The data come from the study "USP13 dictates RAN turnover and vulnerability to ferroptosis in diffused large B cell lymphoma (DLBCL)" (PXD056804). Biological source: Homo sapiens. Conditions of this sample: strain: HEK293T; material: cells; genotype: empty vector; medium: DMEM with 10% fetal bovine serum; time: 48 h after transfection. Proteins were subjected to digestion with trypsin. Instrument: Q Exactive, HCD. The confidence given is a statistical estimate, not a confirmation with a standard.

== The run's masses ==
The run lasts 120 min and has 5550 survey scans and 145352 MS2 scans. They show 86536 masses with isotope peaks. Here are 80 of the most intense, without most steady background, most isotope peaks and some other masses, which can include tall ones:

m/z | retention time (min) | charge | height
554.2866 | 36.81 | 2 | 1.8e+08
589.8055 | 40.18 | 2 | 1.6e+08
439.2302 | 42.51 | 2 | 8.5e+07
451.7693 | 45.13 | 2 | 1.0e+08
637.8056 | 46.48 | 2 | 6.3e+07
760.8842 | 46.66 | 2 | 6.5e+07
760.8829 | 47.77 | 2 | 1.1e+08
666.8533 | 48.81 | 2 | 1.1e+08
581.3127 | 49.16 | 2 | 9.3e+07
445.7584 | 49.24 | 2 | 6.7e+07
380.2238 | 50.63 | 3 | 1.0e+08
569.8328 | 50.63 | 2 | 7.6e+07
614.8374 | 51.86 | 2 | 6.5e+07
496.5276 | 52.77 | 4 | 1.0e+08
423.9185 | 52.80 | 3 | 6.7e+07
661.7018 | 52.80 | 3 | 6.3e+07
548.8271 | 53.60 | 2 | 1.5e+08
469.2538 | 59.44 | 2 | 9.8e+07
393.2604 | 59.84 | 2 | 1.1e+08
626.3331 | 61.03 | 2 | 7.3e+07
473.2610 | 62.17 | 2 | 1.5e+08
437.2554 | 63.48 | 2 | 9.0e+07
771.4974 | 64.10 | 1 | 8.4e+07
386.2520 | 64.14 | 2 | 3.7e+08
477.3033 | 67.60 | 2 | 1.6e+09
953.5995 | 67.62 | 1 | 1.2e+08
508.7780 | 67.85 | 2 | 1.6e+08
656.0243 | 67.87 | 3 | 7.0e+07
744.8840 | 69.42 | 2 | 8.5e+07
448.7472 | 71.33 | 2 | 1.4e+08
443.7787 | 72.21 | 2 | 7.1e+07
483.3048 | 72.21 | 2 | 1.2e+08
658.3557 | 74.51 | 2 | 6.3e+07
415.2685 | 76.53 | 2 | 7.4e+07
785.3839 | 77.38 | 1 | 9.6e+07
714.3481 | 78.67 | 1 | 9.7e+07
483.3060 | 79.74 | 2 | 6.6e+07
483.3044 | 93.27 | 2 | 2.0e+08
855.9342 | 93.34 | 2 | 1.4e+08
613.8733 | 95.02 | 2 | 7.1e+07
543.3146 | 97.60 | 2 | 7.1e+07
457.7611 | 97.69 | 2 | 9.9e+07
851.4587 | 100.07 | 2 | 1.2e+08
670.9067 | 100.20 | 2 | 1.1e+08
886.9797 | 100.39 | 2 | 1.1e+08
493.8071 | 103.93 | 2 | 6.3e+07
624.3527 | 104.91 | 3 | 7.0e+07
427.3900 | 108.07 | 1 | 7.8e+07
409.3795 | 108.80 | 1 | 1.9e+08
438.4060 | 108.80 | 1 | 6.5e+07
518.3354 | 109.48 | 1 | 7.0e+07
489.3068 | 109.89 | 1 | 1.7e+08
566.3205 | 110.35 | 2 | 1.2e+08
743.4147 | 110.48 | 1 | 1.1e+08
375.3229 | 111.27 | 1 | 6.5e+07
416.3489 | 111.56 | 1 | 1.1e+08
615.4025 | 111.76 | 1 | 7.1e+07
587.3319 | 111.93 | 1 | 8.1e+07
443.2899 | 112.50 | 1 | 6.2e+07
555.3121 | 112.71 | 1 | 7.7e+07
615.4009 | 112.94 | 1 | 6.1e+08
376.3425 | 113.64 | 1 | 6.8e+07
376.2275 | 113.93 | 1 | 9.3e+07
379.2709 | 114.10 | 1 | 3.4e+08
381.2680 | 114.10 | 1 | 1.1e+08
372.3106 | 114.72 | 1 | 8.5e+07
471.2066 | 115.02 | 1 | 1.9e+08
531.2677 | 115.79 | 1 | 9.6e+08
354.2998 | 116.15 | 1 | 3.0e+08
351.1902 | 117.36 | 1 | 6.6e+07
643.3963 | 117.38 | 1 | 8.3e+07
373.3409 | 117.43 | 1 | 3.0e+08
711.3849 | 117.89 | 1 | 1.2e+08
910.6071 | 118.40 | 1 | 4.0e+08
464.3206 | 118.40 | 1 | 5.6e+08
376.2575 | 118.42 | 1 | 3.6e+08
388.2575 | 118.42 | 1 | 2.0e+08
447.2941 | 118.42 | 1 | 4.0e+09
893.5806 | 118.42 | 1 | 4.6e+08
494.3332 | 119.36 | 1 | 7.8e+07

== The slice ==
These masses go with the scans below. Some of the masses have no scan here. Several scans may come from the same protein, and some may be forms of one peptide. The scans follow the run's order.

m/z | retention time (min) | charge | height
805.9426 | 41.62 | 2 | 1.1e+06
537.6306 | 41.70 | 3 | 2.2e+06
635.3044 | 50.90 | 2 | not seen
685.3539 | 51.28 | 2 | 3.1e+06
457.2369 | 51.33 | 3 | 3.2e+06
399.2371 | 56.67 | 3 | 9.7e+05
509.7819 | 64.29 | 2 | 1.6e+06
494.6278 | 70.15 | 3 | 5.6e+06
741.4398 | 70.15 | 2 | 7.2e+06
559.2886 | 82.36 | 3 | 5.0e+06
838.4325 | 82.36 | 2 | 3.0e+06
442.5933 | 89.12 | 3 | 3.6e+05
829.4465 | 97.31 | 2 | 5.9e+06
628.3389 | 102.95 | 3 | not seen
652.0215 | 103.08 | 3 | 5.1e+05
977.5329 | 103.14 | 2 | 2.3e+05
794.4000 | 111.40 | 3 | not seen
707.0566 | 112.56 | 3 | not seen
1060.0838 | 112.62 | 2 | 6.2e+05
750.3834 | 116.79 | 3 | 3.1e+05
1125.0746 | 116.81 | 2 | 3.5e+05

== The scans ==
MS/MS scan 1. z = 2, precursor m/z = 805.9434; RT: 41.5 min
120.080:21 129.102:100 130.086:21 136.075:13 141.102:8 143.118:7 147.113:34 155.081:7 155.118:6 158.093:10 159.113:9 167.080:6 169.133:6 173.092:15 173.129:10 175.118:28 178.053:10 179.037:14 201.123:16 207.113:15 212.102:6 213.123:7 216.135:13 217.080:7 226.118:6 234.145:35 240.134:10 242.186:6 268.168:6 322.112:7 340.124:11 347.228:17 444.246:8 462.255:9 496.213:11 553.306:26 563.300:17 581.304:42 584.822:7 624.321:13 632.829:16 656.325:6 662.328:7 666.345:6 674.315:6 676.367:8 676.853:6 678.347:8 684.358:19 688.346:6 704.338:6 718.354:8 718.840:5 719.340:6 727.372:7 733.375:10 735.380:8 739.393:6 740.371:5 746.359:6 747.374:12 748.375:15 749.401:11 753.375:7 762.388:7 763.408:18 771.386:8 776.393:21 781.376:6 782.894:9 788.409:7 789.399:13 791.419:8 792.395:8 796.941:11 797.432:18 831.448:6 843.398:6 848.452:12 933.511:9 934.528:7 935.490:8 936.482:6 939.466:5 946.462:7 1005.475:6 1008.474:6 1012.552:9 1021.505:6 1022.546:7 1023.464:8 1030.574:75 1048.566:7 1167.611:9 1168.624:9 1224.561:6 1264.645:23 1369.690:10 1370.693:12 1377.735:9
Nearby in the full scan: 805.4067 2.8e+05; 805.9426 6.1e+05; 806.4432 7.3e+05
Annotation:
129.102 → y_1-H2O
130.086 → y_1-NH3
147.113 → y_1
155.081 → internal-PG
173.129 → internal-IS-CO
201.123 → internal-IS
216.135 → y_2-H2O
217.080 → internal-TD
234.145 → y_2
242.186 → b_2
268.168 → internal-PGI
322.112 → internal-SDH-H2O
340.124 → internal-SDH
347.228 → y_3
444.246 → b_4
462.255 → y_4
553.306 → a_5
563.300 → y_5
581.304 → b_5
624.321 → b_12-NH3++
632.829 → b_12++
678.347 → b_6
718.354 → b_7-NH3
735.380 → b_7
749.401 → y_14++
763.408 → y_7
796.941 → parent-H2O++
797.432 → parent-NH3++
831.448 → b_8-NH3
848.452 → b_8
933.511 → y_9
934.528 → y_9 13C
935.490 → b_9
936.482 → b_9 13C
1012.552 → y_10-H2O
1030.574 → y_10
1048.566 → b_10
1167.611 → y_11
1168.624 → y_11 13C
1264.645 → b_12
1369.690 → y_13
1370.693 → y_13 13C
1377.735 → b_13
Peptide call: IKSDHPGISITDLSK [0.99]

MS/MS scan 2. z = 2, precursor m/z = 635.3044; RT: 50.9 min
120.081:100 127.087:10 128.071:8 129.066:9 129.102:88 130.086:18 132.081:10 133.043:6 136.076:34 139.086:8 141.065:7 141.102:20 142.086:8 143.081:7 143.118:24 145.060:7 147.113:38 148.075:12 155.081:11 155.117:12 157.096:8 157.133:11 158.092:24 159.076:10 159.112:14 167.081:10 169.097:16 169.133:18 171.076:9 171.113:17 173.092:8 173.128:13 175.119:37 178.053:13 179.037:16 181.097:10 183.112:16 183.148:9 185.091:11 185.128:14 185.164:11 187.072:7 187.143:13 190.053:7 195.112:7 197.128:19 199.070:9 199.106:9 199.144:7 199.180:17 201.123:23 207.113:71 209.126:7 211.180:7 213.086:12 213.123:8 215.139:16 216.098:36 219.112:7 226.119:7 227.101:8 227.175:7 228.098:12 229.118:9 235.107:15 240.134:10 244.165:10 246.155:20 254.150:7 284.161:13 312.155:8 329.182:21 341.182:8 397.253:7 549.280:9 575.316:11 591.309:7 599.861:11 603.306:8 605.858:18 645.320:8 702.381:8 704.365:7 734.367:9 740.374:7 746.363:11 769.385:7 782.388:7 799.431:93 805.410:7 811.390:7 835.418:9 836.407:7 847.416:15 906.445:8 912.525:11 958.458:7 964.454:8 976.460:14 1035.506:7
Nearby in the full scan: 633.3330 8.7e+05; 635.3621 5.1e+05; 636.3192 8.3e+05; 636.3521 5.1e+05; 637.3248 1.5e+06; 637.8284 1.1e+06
Annotation: -
Peptide call: unknown

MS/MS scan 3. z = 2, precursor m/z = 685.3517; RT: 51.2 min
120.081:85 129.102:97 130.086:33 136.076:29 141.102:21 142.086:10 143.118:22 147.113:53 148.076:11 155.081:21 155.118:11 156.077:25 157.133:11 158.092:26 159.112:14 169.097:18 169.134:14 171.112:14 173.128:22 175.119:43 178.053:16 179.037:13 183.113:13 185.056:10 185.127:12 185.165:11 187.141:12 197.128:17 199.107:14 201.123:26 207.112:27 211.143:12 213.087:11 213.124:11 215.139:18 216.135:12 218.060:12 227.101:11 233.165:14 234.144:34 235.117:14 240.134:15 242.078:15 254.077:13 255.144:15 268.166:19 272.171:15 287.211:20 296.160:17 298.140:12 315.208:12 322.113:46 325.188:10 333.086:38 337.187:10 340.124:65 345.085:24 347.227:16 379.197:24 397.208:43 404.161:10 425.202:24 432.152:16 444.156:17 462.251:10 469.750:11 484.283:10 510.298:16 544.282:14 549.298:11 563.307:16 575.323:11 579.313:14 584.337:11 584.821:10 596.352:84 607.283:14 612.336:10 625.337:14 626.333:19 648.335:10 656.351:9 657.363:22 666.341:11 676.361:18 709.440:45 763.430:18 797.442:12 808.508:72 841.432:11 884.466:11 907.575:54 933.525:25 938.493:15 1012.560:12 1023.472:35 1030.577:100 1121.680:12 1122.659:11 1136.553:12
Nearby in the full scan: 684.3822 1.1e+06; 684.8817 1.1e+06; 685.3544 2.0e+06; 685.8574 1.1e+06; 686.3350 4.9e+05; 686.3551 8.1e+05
Relative to scan 1, the neutral mass is about 241.18 Da lighter. Shared peaks include that scan's y_1, y_2, y_3, y_4, y_5, y_9 and y_10. Shifted by that mass: that scan's b_5 to 340.124 (b_3 here), b_8 to 607.283 (b_6 here), b_12 to 1023.472 (b_10 here), b_13 to 1136.553 (b_11 here).
Annotation:
129.102 → y_1-H2O
130.086 → y_1-NH3
147.113 → y_1
185.056 → b_2-H2O
216.135 → y_2-H2O
234.144 → y_2
268.166 → internal-PGI
322.113 → b_3-H2O
340.124 → b_3
347.227 → y_3
462.251 → y_4
563.307 → y_5
575.323 → y_11-H2O++
607.283 → b_6
763.430 → y_7
933.525 → y_9
1012.560 → y_10-H2O
1023.472 → b_10
1030.577 → y_10
1136.553 → b_11
Peptide call: SDHPGISITDLSK [0.99]

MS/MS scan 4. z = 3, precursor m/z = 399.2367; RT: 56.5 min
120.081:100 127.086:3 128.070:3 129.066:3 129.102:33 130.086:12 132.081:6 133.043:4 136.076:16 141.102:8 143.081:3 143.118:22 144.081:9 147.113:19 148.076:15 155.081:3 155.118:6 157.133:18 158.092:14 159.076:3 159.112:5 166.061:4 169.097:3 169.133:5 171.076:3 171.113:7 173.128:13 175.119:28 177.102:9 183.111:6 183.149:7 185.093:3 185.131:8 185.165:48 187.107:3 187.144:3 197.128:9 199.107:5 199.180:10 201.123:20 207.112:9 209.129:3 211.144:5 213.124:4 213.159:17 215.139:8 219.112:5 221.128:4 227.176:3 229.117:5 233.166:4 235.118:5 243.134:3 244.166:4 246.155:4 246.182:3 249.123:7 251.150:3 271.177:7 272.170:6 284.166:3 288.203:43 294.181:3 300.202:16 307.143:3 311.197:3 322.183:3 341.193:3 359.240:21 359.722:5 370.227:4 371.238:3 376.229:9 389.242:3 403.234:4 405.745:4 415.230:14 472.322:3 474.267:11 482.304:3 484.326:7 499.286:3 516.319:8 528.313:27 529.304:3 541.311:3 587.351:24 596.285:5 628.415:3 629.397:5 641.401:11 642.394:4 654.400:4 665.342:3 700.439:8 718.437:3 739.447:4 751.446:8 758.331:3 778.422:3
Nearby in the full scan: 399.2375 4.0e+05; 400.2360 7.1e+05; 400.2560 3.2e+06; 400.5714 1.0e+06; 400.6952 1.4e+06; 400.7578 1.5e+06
Annotation:
129.102 → y_1-H2O
130.086 → y_1-NH3
147.113 → y_1
201.123 → a_2
229.117 → b_2
376.229 → b_6++
405.745 → y_7++
541.311 → b_4
654.400 → b_5
751.446 → b_6
Peptide call: EVRRLPEPAK with an M+1 precursor [0.70]

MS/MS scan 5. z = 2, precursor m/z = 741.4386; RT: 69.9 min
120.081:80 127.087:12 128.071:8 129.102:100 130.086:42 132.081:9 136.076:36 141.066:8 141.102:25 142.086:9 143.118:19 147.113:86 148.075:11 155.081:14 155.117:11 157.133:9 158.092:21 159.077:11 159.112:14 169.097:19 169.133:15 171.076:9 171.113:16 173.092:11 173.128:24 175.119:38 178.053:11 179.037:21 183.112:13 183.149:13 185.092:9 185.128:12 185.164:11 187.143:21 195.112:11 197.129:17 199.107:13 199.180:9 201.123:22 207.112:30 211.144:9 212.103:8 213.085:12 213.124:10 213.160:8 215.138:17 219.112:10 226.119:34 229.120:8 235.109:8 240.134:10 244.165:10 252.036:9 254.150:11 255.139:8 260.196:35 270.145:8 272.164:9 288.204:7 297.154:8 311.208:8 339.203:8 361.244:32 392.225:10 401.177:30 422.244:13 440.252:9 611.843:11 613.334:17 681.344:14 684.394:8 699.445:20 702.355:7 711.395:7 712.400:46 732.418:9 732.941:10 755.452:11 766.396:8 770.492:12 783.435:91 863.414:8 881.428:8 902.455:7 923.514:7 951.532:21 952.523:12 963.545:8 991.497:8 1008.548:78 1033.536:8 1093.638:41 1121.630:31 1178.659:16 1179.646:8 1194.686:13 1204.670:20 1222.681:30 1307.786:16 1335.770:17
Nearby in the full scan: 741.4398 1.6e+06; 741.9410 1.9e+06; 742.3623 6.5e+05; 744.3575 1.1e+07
Annotation:
129.102 → y_1-H2O
130.086 → y_1-NH3
147.113 → y_1
226.119 → internal-PAG
240.134 → internal-APA
254.150 → internal-GIT-H2O
260.196 → y_2
272.164 → internal-GIT
297.154 → internal-APAG
339.203 → internal-VAPA
361.244 → y_3
392.225 → b_7++
401.177 → b_3
440.252 → internal-PAGIT
611.843 → b_12++
613.334 → b_5
699.445 → y_7
712.400 → b_6
755.452 → a_7
766.396 → b_7-NH3
770.492 → y_8
783.435 → b_7
951.532 → b_9
952.523 → b_9 13C
1008.548 → b_10
1093.638 → a_11
1121.630 → b_11
1194.686 → a_12
1204.670 → b_12-H2O
1222.681 → b_12
1307.786 → a_13
1335.770 → b_13
Peptide call: REDLVVAPAGITLK [0.99]

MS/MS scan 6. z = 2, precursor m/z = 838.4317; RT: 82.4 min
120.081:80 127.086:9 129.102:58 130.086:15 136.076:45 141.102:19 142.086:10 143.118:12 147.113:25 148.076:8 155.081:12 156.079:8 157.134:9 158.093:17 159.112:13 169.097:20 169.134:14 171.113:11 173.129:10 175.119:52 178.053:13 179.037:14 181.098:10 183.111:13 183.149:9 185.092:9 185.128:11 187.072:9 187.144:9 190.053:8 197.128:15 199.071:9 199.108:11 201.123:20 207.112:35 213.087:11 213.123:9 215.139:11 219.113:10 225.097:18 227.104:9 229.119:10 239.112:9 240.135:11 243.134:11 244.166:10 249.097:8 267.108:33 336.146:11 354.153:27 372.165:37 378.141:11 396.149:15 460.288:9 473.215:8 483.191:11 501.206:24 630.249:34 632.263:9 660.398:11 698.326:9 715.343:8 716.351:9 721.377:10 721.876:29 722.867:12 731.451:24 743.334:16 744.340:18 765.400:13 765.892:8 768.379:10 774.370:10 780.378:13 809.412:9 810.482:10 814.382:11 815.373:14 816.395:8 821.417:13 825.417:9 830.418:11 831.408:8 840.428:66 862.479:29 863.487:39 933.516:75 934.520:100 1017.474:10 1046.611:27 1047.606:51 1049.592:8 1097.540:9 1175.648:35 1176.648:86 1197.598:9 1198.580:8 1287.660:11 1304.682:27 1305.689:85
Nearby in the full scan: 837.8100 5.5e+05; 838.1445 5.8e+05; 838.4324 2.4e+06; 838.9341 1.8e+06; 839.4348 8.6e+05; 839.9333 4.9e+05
Annotation:
120.081 → immonium F
158.093 → y_1-NH3
175.119 → y_1
207.112 → a_2
354.153 → b_3-H2O
372.165 → b_3
378.141 → internal-HEE-H2O
396.149 → internal-HEE
460.288 → y_4
473.215 → b_8++
483.191 → b_4-H2O
501.206 → b_4
630.249 → b_5
660.398 → y_6
715.343 → a_6
721.377 → y_13++
731.451 → y_7
743.334 → b_6
814.382 → b_7
862.479 → y_8
933.516 → y_9
1046.611 → y_10
1175.648 → y_11
1287.660 → y_12-NH3
1304.682 → y_12
Peptide call: FSHEEIAMATVTALR [0.99]

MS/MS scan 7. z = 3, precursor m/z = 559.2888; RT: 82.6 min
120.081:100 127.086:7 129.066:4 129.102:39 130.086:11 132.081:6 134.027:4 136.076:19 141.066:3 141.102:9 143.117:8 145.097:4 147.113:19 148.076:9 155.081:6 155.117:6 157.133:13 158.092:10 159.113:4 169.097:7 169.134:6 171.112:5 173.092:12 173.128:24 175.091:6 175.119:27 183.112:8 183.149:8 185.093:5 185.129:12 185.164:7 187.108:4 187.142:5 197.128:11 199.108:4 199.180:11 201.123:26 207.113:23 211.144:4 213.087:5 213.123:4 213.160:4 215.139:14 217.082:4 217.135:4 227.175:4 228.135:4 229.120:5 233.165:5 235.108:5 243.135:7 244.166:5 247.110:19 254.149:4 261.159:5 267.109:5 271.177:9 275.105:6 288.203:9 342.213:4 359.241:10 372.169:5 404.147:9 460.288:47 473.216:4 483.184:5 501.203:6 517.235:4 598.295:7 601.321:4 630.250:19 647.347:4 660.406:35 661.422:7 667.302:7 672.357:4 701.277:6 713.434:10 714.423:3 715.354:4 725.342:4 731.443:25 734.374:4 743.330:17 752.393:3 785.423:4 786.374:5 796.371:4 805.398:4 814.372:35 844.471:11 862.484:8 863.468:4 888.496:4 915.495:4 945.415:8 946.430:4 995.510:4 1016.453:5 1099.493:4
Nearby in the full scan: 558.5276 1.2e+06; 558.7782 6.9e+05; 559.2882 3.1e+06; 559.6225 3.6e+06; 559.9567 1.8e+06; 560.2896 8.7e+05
Same neutral mass as scan 6, at another charge and at about the same time. Recurring here: scan 6's b_6, b_7, b_8++, y_1, y_4, y_6, y_7 and y_8.
Annotation:
120.081 → immonium F
145.097 → internal-AT-CO
155.081 → internal-AT-H2O
157.133 → internal-IA-CO
158.092 → y_1-NH3
173.092 → internal-AT
173.128 → internal-TV-CO
175.119 → y_1
183.112 → internal-TV-H2O
185.129 → internal-IA
201.123 → internal-TV
207.113 → a_2
215.139 → internal-EI-CO
235.108 → b_2
243.135 → internal-EI
267.109 → internal-HE
271.177 → y_2-NH3
288.203 → y_2
342.213 → y_3-NH3
359.241 → y_3
372.169 → b_3
460.288 → y_4
473.216 → b_8++
483.184 → internal-SHEE
501.203 → b_4
630.250 → b_5
660.406 → y_6
713.434 → y_7-H2O
714.423 → y_7-NH3
731.443 → y_7
743.330 → b_6
786.374 → a_7
796.371 → b_7-H2O
814.372 → b_7
844.471 → y_8-H2O
862.484 → y_8
945.415 → b_8
946.430 → b_8 13C
1016.453 → b_9
1099.493 → b_10-H2O
Peptide call: FSHEEIAMATVTALR [0.99]

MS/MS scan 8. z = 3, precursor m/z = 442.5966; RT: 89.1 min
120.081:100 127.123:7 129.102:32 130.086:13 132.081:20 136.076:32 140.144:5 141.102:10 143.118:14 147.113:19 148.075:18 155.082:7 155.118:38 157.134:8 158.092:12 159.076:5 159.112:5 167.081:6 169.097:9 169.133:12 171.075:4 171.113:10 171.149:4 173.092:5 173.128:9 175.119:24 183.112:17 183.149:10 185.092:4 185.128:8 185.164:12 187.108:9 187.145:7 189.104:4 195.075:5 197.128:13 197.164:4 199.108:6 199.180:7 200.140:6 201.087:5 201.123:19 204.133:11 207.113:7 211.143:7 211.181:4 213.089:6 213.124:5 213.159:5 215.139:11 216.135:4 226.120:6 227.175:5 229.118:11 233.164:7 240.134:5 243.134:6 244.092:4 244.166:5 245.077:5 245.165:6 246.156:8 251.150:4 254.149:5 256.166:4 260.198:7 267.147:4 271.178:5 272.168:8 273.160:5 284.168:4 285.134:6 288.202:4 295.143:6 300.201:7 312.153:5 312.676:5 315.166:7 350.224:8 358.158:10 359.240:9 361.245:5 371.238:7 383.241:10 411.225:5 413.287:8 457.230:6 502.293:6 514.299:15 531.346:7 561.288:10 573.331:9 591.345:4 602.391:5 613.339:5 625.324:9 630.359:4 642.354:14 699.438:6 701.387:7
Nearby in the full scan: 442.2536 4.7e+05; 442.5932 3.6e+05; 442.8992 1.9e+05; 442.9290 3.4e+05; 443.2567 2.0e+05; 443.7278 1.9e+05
Relative to scan 5, the neutral mass is about 156.09 Da lighter. The peaks in common include that scan's y_1, y_2, y_3 and y_7. Shifted by that mass: scan 5's b_3 to 245.077 (b_2 here), b_5 to 457.230 (b_4 here).
Annotation:
129.102 → y_1-H2O
130.086 → y_1-NH3
147.113 → y_1
245.077 → b_2
260.198 → y_2
350.224 → y_7++
358.158 → b_3
361.245 → y_3
457.230 → b_4
531.346 → y_5
602.391 → y_6
699.438 → y_7
Peptide call: EDLVVAPAGITLK [0.90]

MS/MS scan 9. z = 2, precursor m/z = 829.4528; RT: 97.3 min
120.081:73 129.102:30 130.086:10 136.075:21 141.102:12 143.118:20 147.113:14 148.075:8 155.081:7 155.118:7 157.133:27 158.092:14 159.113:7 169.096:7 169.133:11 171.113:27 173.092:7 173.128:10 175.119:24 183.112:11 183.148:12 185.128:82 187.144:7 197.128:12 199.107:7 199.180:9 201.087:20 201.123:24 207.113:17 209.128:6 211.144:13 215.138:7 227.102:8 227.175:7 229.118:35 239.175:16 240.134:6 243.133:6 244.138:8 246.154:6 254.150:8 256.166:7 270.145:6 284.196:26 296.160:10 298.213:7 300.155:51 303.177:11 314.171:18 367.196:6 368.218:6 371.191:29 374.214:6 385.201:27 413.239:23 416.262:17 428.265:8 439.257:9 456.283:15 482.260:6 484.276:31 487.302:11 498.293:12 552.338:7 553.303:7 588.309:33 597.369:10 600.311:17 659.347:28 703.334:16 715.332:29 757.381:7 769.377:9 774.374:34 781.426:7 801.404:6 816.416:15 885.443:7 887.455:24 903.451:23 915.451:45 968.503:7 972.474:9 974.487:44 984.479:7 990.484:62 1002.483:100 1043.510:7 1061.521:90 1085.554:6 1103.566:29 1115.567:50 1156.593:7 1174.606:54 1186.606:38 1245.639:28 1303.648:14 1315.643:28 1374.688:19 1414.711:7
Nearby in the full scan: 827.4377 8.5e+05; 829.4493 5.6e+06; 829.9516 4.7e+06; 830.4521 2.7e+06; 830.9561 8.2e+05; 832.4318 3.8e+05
Annotation:
129.102 → y_1-H2O
130.086 → y_1-NH3
147.113 → y_1
157.133 → a_2
185.128 → b_2
298.213 → b_3
300.155 → internal-LDA
413.239 → b_4
456.283 → a_5
484.276 → b_5
597.369 → b_6
757.381 → y_6-NH3
774.374 → y_6
974.487 → y_8
1043.510 → y_9-H2O
1061.521 → y_9
1156.593 → y_10-H2O
1174.606 → y_10
1245.639 → y_11
Peptide call: ALLDALSTVHSQKM[Oxidation]K [0.95]

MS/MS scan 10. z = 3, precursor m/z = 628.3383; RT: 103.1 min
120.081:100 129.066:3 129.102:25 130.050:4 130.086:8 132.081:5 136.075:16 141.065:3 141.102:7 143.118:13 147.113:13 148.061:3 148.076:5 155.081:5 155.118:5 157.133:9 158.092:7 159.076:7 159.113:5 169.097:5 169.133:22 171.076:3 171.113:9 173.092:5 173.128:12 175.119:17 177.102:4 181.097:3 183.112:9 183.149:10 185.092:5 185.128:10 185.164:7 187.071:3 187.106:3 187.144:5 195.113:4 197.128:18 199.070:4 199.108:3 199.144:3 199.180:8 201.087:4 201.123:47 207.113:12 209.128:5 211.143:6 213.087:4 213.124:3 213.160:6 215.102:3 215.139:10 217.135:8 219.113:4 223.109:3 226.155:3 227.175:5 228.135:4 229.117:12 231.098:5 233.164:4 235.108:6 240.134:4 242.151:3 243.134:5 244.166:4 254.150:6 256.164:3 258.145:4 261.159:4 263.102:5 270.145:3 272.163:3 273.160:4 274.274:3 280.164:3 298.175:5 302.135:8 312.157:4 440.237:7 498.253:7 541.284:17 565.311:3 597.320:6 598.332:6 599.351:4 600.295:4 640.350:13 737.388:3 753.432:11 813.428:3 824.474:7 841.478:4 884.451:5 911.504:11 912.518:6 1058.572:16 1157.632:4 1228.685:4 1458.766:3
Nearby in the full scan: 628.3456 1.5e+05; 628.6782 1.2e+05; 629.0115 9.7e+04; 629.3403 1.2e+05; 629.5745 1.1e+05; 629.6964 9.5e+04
Annotation:
120.081 → immonium F
158.092 → y_1-NH3
175.119 → y_1
201.123 → a_2
229.117 → b_2
240.134 → internal-VTG-H2O
254.150 → internal-SAL-H2O
258.145 → internal-VTG
272.163 → internal-SAL
298.175 → a_3
302.135 → internal-TEA
440.237 → y_4
498.253 → internal-PVTEA
541.284 → y_5
597.320 → internal-PVTEAV
640.350 → y_6
753.432 → y_7
824.474 → y_8
911.504 → y_9
912.518 → y_9 13C
1058.572 → y_10
1157.632 → y_11
1228.685 → y_12
1458.766 → y_14
Peptide call: DLPVTEAVFSALVTGHAR [0.99]

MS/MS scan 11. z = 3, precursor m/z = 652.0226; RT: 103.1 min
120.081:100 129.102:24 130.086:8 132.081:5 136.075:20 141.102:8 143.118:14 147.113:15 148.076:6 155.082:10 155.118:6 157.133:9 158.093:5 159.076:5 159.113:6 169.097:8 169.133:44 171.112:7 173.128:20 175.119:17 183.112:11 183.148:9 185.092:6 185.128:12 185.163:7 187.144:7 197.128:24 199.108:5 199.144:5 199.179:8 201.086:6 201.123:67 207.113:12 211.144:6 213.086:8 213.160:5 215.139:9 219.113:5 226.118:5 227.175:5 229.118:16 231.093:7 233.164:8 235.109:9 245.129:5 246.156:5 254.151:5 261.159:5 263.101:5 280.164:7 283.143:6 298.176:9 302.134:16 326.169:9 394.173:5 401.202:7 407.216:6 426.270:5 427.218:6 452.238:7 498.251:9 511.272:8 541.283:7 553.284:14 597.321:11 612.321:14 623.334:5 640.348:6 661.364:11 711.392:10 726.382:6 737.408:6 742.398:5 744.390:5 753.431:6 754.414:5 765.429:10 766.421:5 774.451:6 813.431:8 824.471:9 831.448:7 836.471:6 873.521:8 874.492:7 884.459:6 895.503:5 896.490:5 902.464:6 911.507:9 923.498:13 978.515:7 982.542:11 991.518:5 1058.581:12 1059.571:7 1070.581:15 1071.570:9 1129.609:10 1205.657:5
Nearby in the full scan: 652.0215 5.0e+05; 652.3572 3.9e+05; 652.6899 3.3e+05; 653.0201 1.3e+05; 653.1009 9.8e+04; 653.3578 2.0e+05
Compared with scan 10, the neutral mass is about 71.05 Da heavier. Recurring here: that scan's b_2. Shifted by that mass: scan 10's y_6 to 711.392 (y_7 here), y_7 to 824.471 (y_8 here), y_9 to 982.542 (y_10 here), y_10 to 1129.609 (y_11 here).
Annotation:
120.081 → immonium F
201.123 → a_2
219.113 → y_4-NH3++
229.118 → b_2
246.156 → y_2
298.176 → a_3
302.134 → internal-TEA
326.169 → b_3
401.202 → internal-VTEA
427.218 → internal-PVTE
498.251 → internal-PVTEA
511.272 → y_5
597.321 → internal-PVTEAV
612.321 → y_6
711.392 → y_7
824.471 → y_8
895.503 → y_9
911.507 → y_18-NH3++
982.542 → y_10
1129.609 → y_11
Peptide call: DLPVTEAVFSALVTGHARA [0.98]

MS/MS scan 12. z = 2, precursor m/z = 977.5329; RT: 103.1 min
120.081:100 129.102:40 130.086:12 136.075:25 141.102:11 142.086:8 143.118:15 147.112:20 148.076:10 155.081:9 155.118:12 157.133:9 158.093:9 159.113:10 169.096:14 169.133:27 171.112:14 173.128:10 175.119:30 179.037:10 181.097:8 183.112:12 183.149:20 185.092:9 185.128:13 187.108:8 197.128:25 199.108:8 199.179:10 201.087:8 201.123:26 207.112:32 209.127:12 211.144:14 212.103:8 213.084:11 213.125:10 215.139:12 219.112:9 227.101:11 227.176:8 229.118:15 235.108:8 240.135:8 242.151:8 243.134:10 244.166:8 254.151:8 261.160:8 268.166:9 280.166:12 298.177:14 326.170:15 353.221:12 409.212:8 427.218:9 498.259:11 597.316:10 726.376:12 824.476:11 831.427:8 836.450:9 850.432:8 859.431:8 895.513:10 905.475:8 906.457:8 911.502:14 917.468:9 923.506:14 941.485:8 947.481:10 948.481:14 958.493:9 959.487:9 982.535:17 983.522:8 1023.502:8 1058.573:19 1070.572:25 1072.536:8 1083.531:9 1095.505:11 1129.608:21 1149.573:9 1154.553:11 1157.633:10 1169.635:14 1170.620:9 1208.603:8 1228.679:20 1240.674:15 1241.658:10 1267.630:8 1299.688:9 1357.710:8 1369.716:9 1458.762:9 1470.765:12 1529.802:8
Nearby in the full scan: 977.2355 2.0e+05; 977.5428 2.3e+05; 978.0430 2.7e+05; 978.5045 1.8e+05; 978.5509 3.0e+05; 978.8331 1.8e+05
Same neutral mass as scan 11, at another charge and at about the same time. The peaks in common include scan 11's b_2, b_3, y_8, y_9, y_10 and y_11.
Annotation:
120.081 → immonium F
201.123 → a_2
229.118 → b_2
298.177 → a_3
326.170 → b_3
427.218 → internal-PVTE
498.259 → internal-PVTEA
597.316 → internal-PVTEAV
726.376 → b_7
824.476 → y_8
895.513 → y_9
911.502 → y_18-NH3++
982.535 → y_10
983.522 → y_10 13C
1129.608 → y_11
1228.679 → y_12
1529.802 → y_15
Peptide call: DLPVTEAVFSALVTGHARA [0.95]

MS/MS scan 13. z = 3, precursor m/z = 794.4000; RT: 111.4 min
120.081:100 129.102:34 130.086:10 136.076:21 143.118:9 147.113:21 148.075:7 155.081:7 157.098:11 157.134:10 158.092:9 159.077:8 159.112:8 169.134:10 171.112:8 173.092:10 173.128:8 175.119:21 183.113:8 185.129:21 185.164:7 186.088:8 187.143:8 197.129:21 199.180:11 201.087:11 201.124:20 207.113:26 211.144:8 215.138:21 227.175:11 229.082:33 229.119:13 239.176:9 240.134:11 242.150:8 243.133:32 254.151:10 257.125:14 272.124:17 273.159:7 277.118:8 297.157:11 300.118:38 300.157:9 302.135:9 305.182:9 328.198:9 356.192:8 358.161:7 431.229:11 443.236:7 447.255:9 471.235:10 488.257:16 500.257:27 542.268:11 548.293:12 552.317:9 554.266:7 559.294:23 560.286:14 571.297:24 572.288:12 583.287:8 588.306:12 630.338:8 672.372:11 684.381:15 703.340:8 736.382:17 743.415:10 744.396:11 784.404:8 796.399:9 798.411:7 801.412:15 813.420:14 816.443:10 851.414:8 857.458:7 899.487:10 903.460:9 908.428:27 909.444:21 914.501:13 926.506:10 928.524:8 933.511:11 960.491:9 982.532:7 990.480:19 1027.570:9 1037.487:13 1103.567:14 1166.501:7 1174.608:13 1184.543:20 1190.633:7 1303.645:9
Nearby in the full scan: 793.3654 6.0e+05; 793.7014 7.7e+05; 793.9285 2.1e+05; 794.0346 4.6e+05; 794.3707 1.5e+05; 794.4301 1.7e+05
Annotation:
120.081 → immonium F
158.092 → y_1-NH3
175.119 → y_1
431.229 → y_3
542.268 → b_4-H2O
559.294 → y_4
560.286 → b_4
672.372 → y_5
743.415 → y_6
903.460 → b_14-NH3++
Peptide call: QRFQQHLEQEQWALQQQR [0.85]

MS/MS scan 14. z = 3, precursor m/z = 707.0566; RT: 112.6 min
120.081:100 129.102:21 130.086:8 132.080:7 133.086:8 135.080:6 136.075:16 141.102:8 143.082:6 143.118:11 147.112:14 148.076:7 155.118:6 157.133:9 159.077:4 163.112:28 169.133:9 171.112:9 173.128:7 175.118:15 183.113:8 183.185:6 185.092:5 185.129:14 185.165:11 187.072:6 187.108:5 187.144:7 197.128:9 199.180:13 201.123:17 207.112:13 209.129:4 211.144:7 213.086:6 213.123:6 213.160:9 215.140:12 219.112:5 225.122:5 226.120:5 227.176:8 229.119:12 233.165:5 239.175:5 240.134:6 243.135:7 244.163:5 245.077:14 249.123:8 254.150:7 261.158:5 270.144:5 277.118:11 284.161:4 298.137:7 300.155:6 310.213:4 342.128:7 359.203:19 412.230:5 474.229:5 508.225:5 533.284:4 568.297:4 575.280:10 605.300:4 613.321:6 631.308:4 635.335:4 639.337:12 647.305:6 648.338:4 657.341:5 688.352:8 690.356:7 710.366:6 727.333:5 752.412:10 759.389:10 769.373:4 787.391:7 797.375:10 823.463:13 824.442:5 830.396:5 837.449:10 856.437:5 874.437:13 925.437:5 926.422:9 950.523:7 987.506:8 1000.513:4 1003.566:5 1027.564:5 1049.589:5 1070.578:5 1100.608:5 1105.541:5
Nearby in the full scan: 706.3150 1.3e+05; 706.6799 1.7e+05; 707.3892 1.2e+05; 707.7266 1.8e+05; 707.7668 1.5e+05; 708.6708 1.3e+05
Annotation:
175.118 → y_1
185.092 → a_2
213.086 → b_2
342.128 → b_3
359.203 → y_3
474.229 → y_4
568.297 → b_5
575.280 → y_5
639.337 → b_6
688.352 → y_6
752.412 → b_7
759.389 → y_7
823.463 → b_8
824.442 → y_16-NH3++
856.437 → y_8-H2O
874.437 → y_8
987.506 → y_9
1100.608 → y_10
Peptide call: N[Deamidated]PEILAIAPVLLDALTDPSR [0.98]

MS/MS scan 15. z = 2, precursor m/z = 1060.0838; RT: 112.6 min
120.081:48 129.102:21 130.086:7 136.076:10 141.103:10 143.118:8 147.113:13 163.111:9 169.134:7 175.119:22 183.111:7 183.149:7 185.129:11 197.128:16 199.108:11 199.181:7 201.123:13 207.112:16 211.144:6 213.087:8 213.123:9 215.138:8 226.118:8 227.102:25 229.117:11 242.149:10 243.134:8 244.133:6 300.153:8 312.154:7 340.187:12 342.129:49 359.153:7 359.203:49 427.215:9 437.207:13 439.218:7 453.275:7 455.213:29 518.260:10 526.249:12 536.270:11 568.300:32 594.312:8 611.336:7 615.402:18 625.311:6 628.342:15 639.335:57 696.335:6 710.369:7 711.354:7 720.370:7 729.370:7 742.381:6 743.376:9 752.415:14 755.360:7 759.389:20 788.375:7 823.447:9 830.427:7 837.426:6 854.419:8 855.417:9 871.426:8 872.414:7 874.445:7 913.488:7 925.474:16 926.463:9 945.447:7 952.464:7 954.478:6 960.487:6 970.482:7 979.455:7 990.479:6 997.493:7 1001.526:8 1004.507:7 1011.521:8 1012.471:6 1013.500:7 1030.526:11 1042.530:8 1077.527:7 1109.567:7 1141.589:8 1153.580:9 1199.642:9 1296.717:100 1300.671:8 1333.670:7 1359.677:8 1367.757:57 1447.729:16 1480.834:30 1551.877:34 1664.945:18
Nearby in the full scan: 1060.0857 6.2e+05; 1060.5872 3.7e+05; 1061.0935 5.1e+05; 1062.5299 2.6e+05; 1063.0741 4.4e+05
Same neutral mass as scan 14, in a different charge state and at about the same time. The peaks in common include that scan's b_3, b_5, b_6, b_7, b_8, y_1, y_3 and y_7.
Annotation:
169.134 → internal-PV-CO
175.119 → y_1
185.129 → internal-LA
197.128 → internal-PV
199.108 → internal-PE-CO
201.123 → internal-LD-CO
213.087 → b_2
215.138 → internal-LT
227.102 → internal-PE
229.117 → internal-LD
243.134 → internal-EI
300.153 → internal-LDA
340.187 → internal-PEI
342.129 → b_3
359.203 → y_3
427.215 → a_4
437.207 → b_4-H2O
453.275 → internal-PEIL
455.213 → b_4
568.300 → b_5
611.336 → a_6
639.335 → b_6
742.381 → y_7-NH3
752.415 → b_7
759.389 → y_7
823.447 → b_8
970.482 → y_9-NH3
1199.642 → y_11
1296.717 → y_12
1367.757 → y_13
1480.834 → y_14
1551.877 → y_15
1664.945 → y_16
Peptide call: N[Deamidated]PEILAIAPVLLDALTDPSR [0.98]

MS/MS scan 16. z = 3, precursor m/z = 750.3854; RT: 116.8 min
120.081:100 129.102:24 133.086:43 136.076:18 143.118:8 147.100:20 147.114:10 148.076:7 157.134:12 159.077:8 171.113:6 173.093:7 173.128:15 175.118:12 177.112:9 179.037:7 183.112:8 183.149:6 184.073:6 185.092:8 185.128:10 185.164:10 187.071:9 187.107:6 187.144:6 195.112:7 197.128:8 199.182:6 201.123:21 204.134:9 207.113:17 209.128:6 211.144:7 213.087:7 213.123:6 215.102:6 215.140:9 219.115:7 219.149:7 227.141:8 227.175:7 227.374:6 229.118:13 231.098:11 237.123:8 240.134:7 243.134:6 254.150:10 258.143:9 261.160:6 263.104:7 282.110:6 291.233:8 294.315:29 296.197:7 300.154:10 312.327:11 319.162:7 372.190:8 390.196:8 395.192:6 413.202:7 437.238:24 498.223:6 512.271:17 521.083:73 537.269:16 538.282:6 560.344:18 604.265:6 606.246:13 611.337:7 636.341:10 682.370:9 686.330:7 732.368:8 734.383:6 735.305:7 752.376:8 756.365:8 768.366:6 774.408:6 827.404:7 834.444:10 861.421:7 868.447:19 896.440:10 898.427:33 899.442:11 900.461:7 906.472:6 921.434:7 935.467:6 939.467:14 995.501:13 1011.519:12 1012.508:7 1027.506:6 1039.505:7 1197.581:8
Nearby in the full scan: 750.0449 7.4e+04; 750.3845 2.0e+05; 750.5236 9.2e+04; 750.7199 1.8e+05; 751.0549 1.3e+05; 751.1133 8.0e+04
Annotation:
120.081 → immonium F
129.102 → y_1-H2O
147.114 → y_1
185.092 → a_2
187.107 → y_2-NH3
204.134 → y_2
213.087 → b_2
282.110 → b_3-H2O
300.154 → internal-ALD
319.162 → y_3
372.190 → y_4-H2O
390.196 → y_4
395.192 → b_4-H2O
413.202 → b_4
512.271 → b_5
537.269 → y_5
611.337 → b_6
636.341 → y_6
682.370 → b_7
868.447 → b_9
898.427 → y_8
899.442 → y_8 13C
900.461 → y_8 13C2
939.467 → b_10
1011.519 → y_9
1012.508 → y_9 13C
1197.581 → y_11
Peptide call: DPSLVVAGEALDALFDVFADGK [0.99]

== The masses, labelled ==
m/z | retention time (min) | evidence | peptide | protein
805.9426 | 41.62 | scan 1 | IKSDHPGISITDLSK | SSRP1
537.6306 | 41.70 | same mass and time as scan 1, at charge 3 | IKSDHPGISITDLSK | SSRP1
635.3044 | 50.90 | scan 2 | unknown | -
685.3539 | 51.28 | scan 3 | SDHPGISITDLSK | SSRP1
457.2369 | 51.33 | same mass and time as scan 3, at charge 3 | SDHPGISITDLSK | SSRP1
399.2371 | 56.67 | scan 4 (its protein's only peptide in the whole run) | EVRRLPEPAK with an M+1 precursor (uncertain) | TET3, if the peptide is right (rests on one peptide)
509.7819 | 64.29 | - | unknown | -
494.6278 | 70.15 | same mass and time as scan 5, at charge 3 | REDLVVAPAGITLK | IMPDH2
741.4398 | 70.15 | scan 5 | REDLVVAPAGITLK | IMPDH2
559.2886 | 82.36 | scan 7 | FSHEEIAMATVTALR | ALDOA
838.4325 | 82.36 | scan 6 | FSHEEIAMATVTALR | ALDOA
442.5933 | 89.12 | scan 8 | EDLVVAPAGITLK | IMPDH2
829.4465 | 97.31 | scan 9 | ALLDALSTVHSQKM[Oxidation]K | BMS1
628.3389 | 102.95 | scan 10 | DLPVTEAVFSALVTGHAR | LRPPRC
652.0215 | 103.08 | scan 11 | DLPVTEAVFSALVTGHARA | LRPPRC
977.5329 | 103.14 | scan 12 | DLPVTEAVFSALVTGHARA | LRPPRC
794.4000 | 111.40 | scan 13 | QRFQQHLEQEQWALQQQR | -
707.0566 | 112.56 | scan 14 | N[Deamidated]PEILAIAPVLLDALTDPSR | GCN1
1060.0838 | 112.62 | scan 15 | N[Deamidated]PEILAIAPVLLDALTDPSR | GCN1
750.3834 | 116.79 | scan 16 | DPSLVVAGEALDALFDVFADGK | HEATR3
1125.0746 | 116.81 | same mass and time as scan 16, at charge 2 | DPSLVVAGEALDALFDVFADGK | HEATR3

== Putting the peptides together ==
- Scans 1 and 3: 2 peptides of FACT complex subunit SSRP1 (SSRP1, Q08945). These scans cover residues 565-579 of its 709 residues.
- Scans 5 and 8: 2 peptides of Inosine-5'-monophosphate dehydrogenase 2 (IMPDH2, P12268). These scans cover residues 182-195 of its 514 residues.
- Scans 10, 11 and 12: 2 peptides of Leucine-rich PPR motif-containing protein, mitochondrial (LRPPRC, P42704). These scans cover residues 227-245 of its 1394 residues.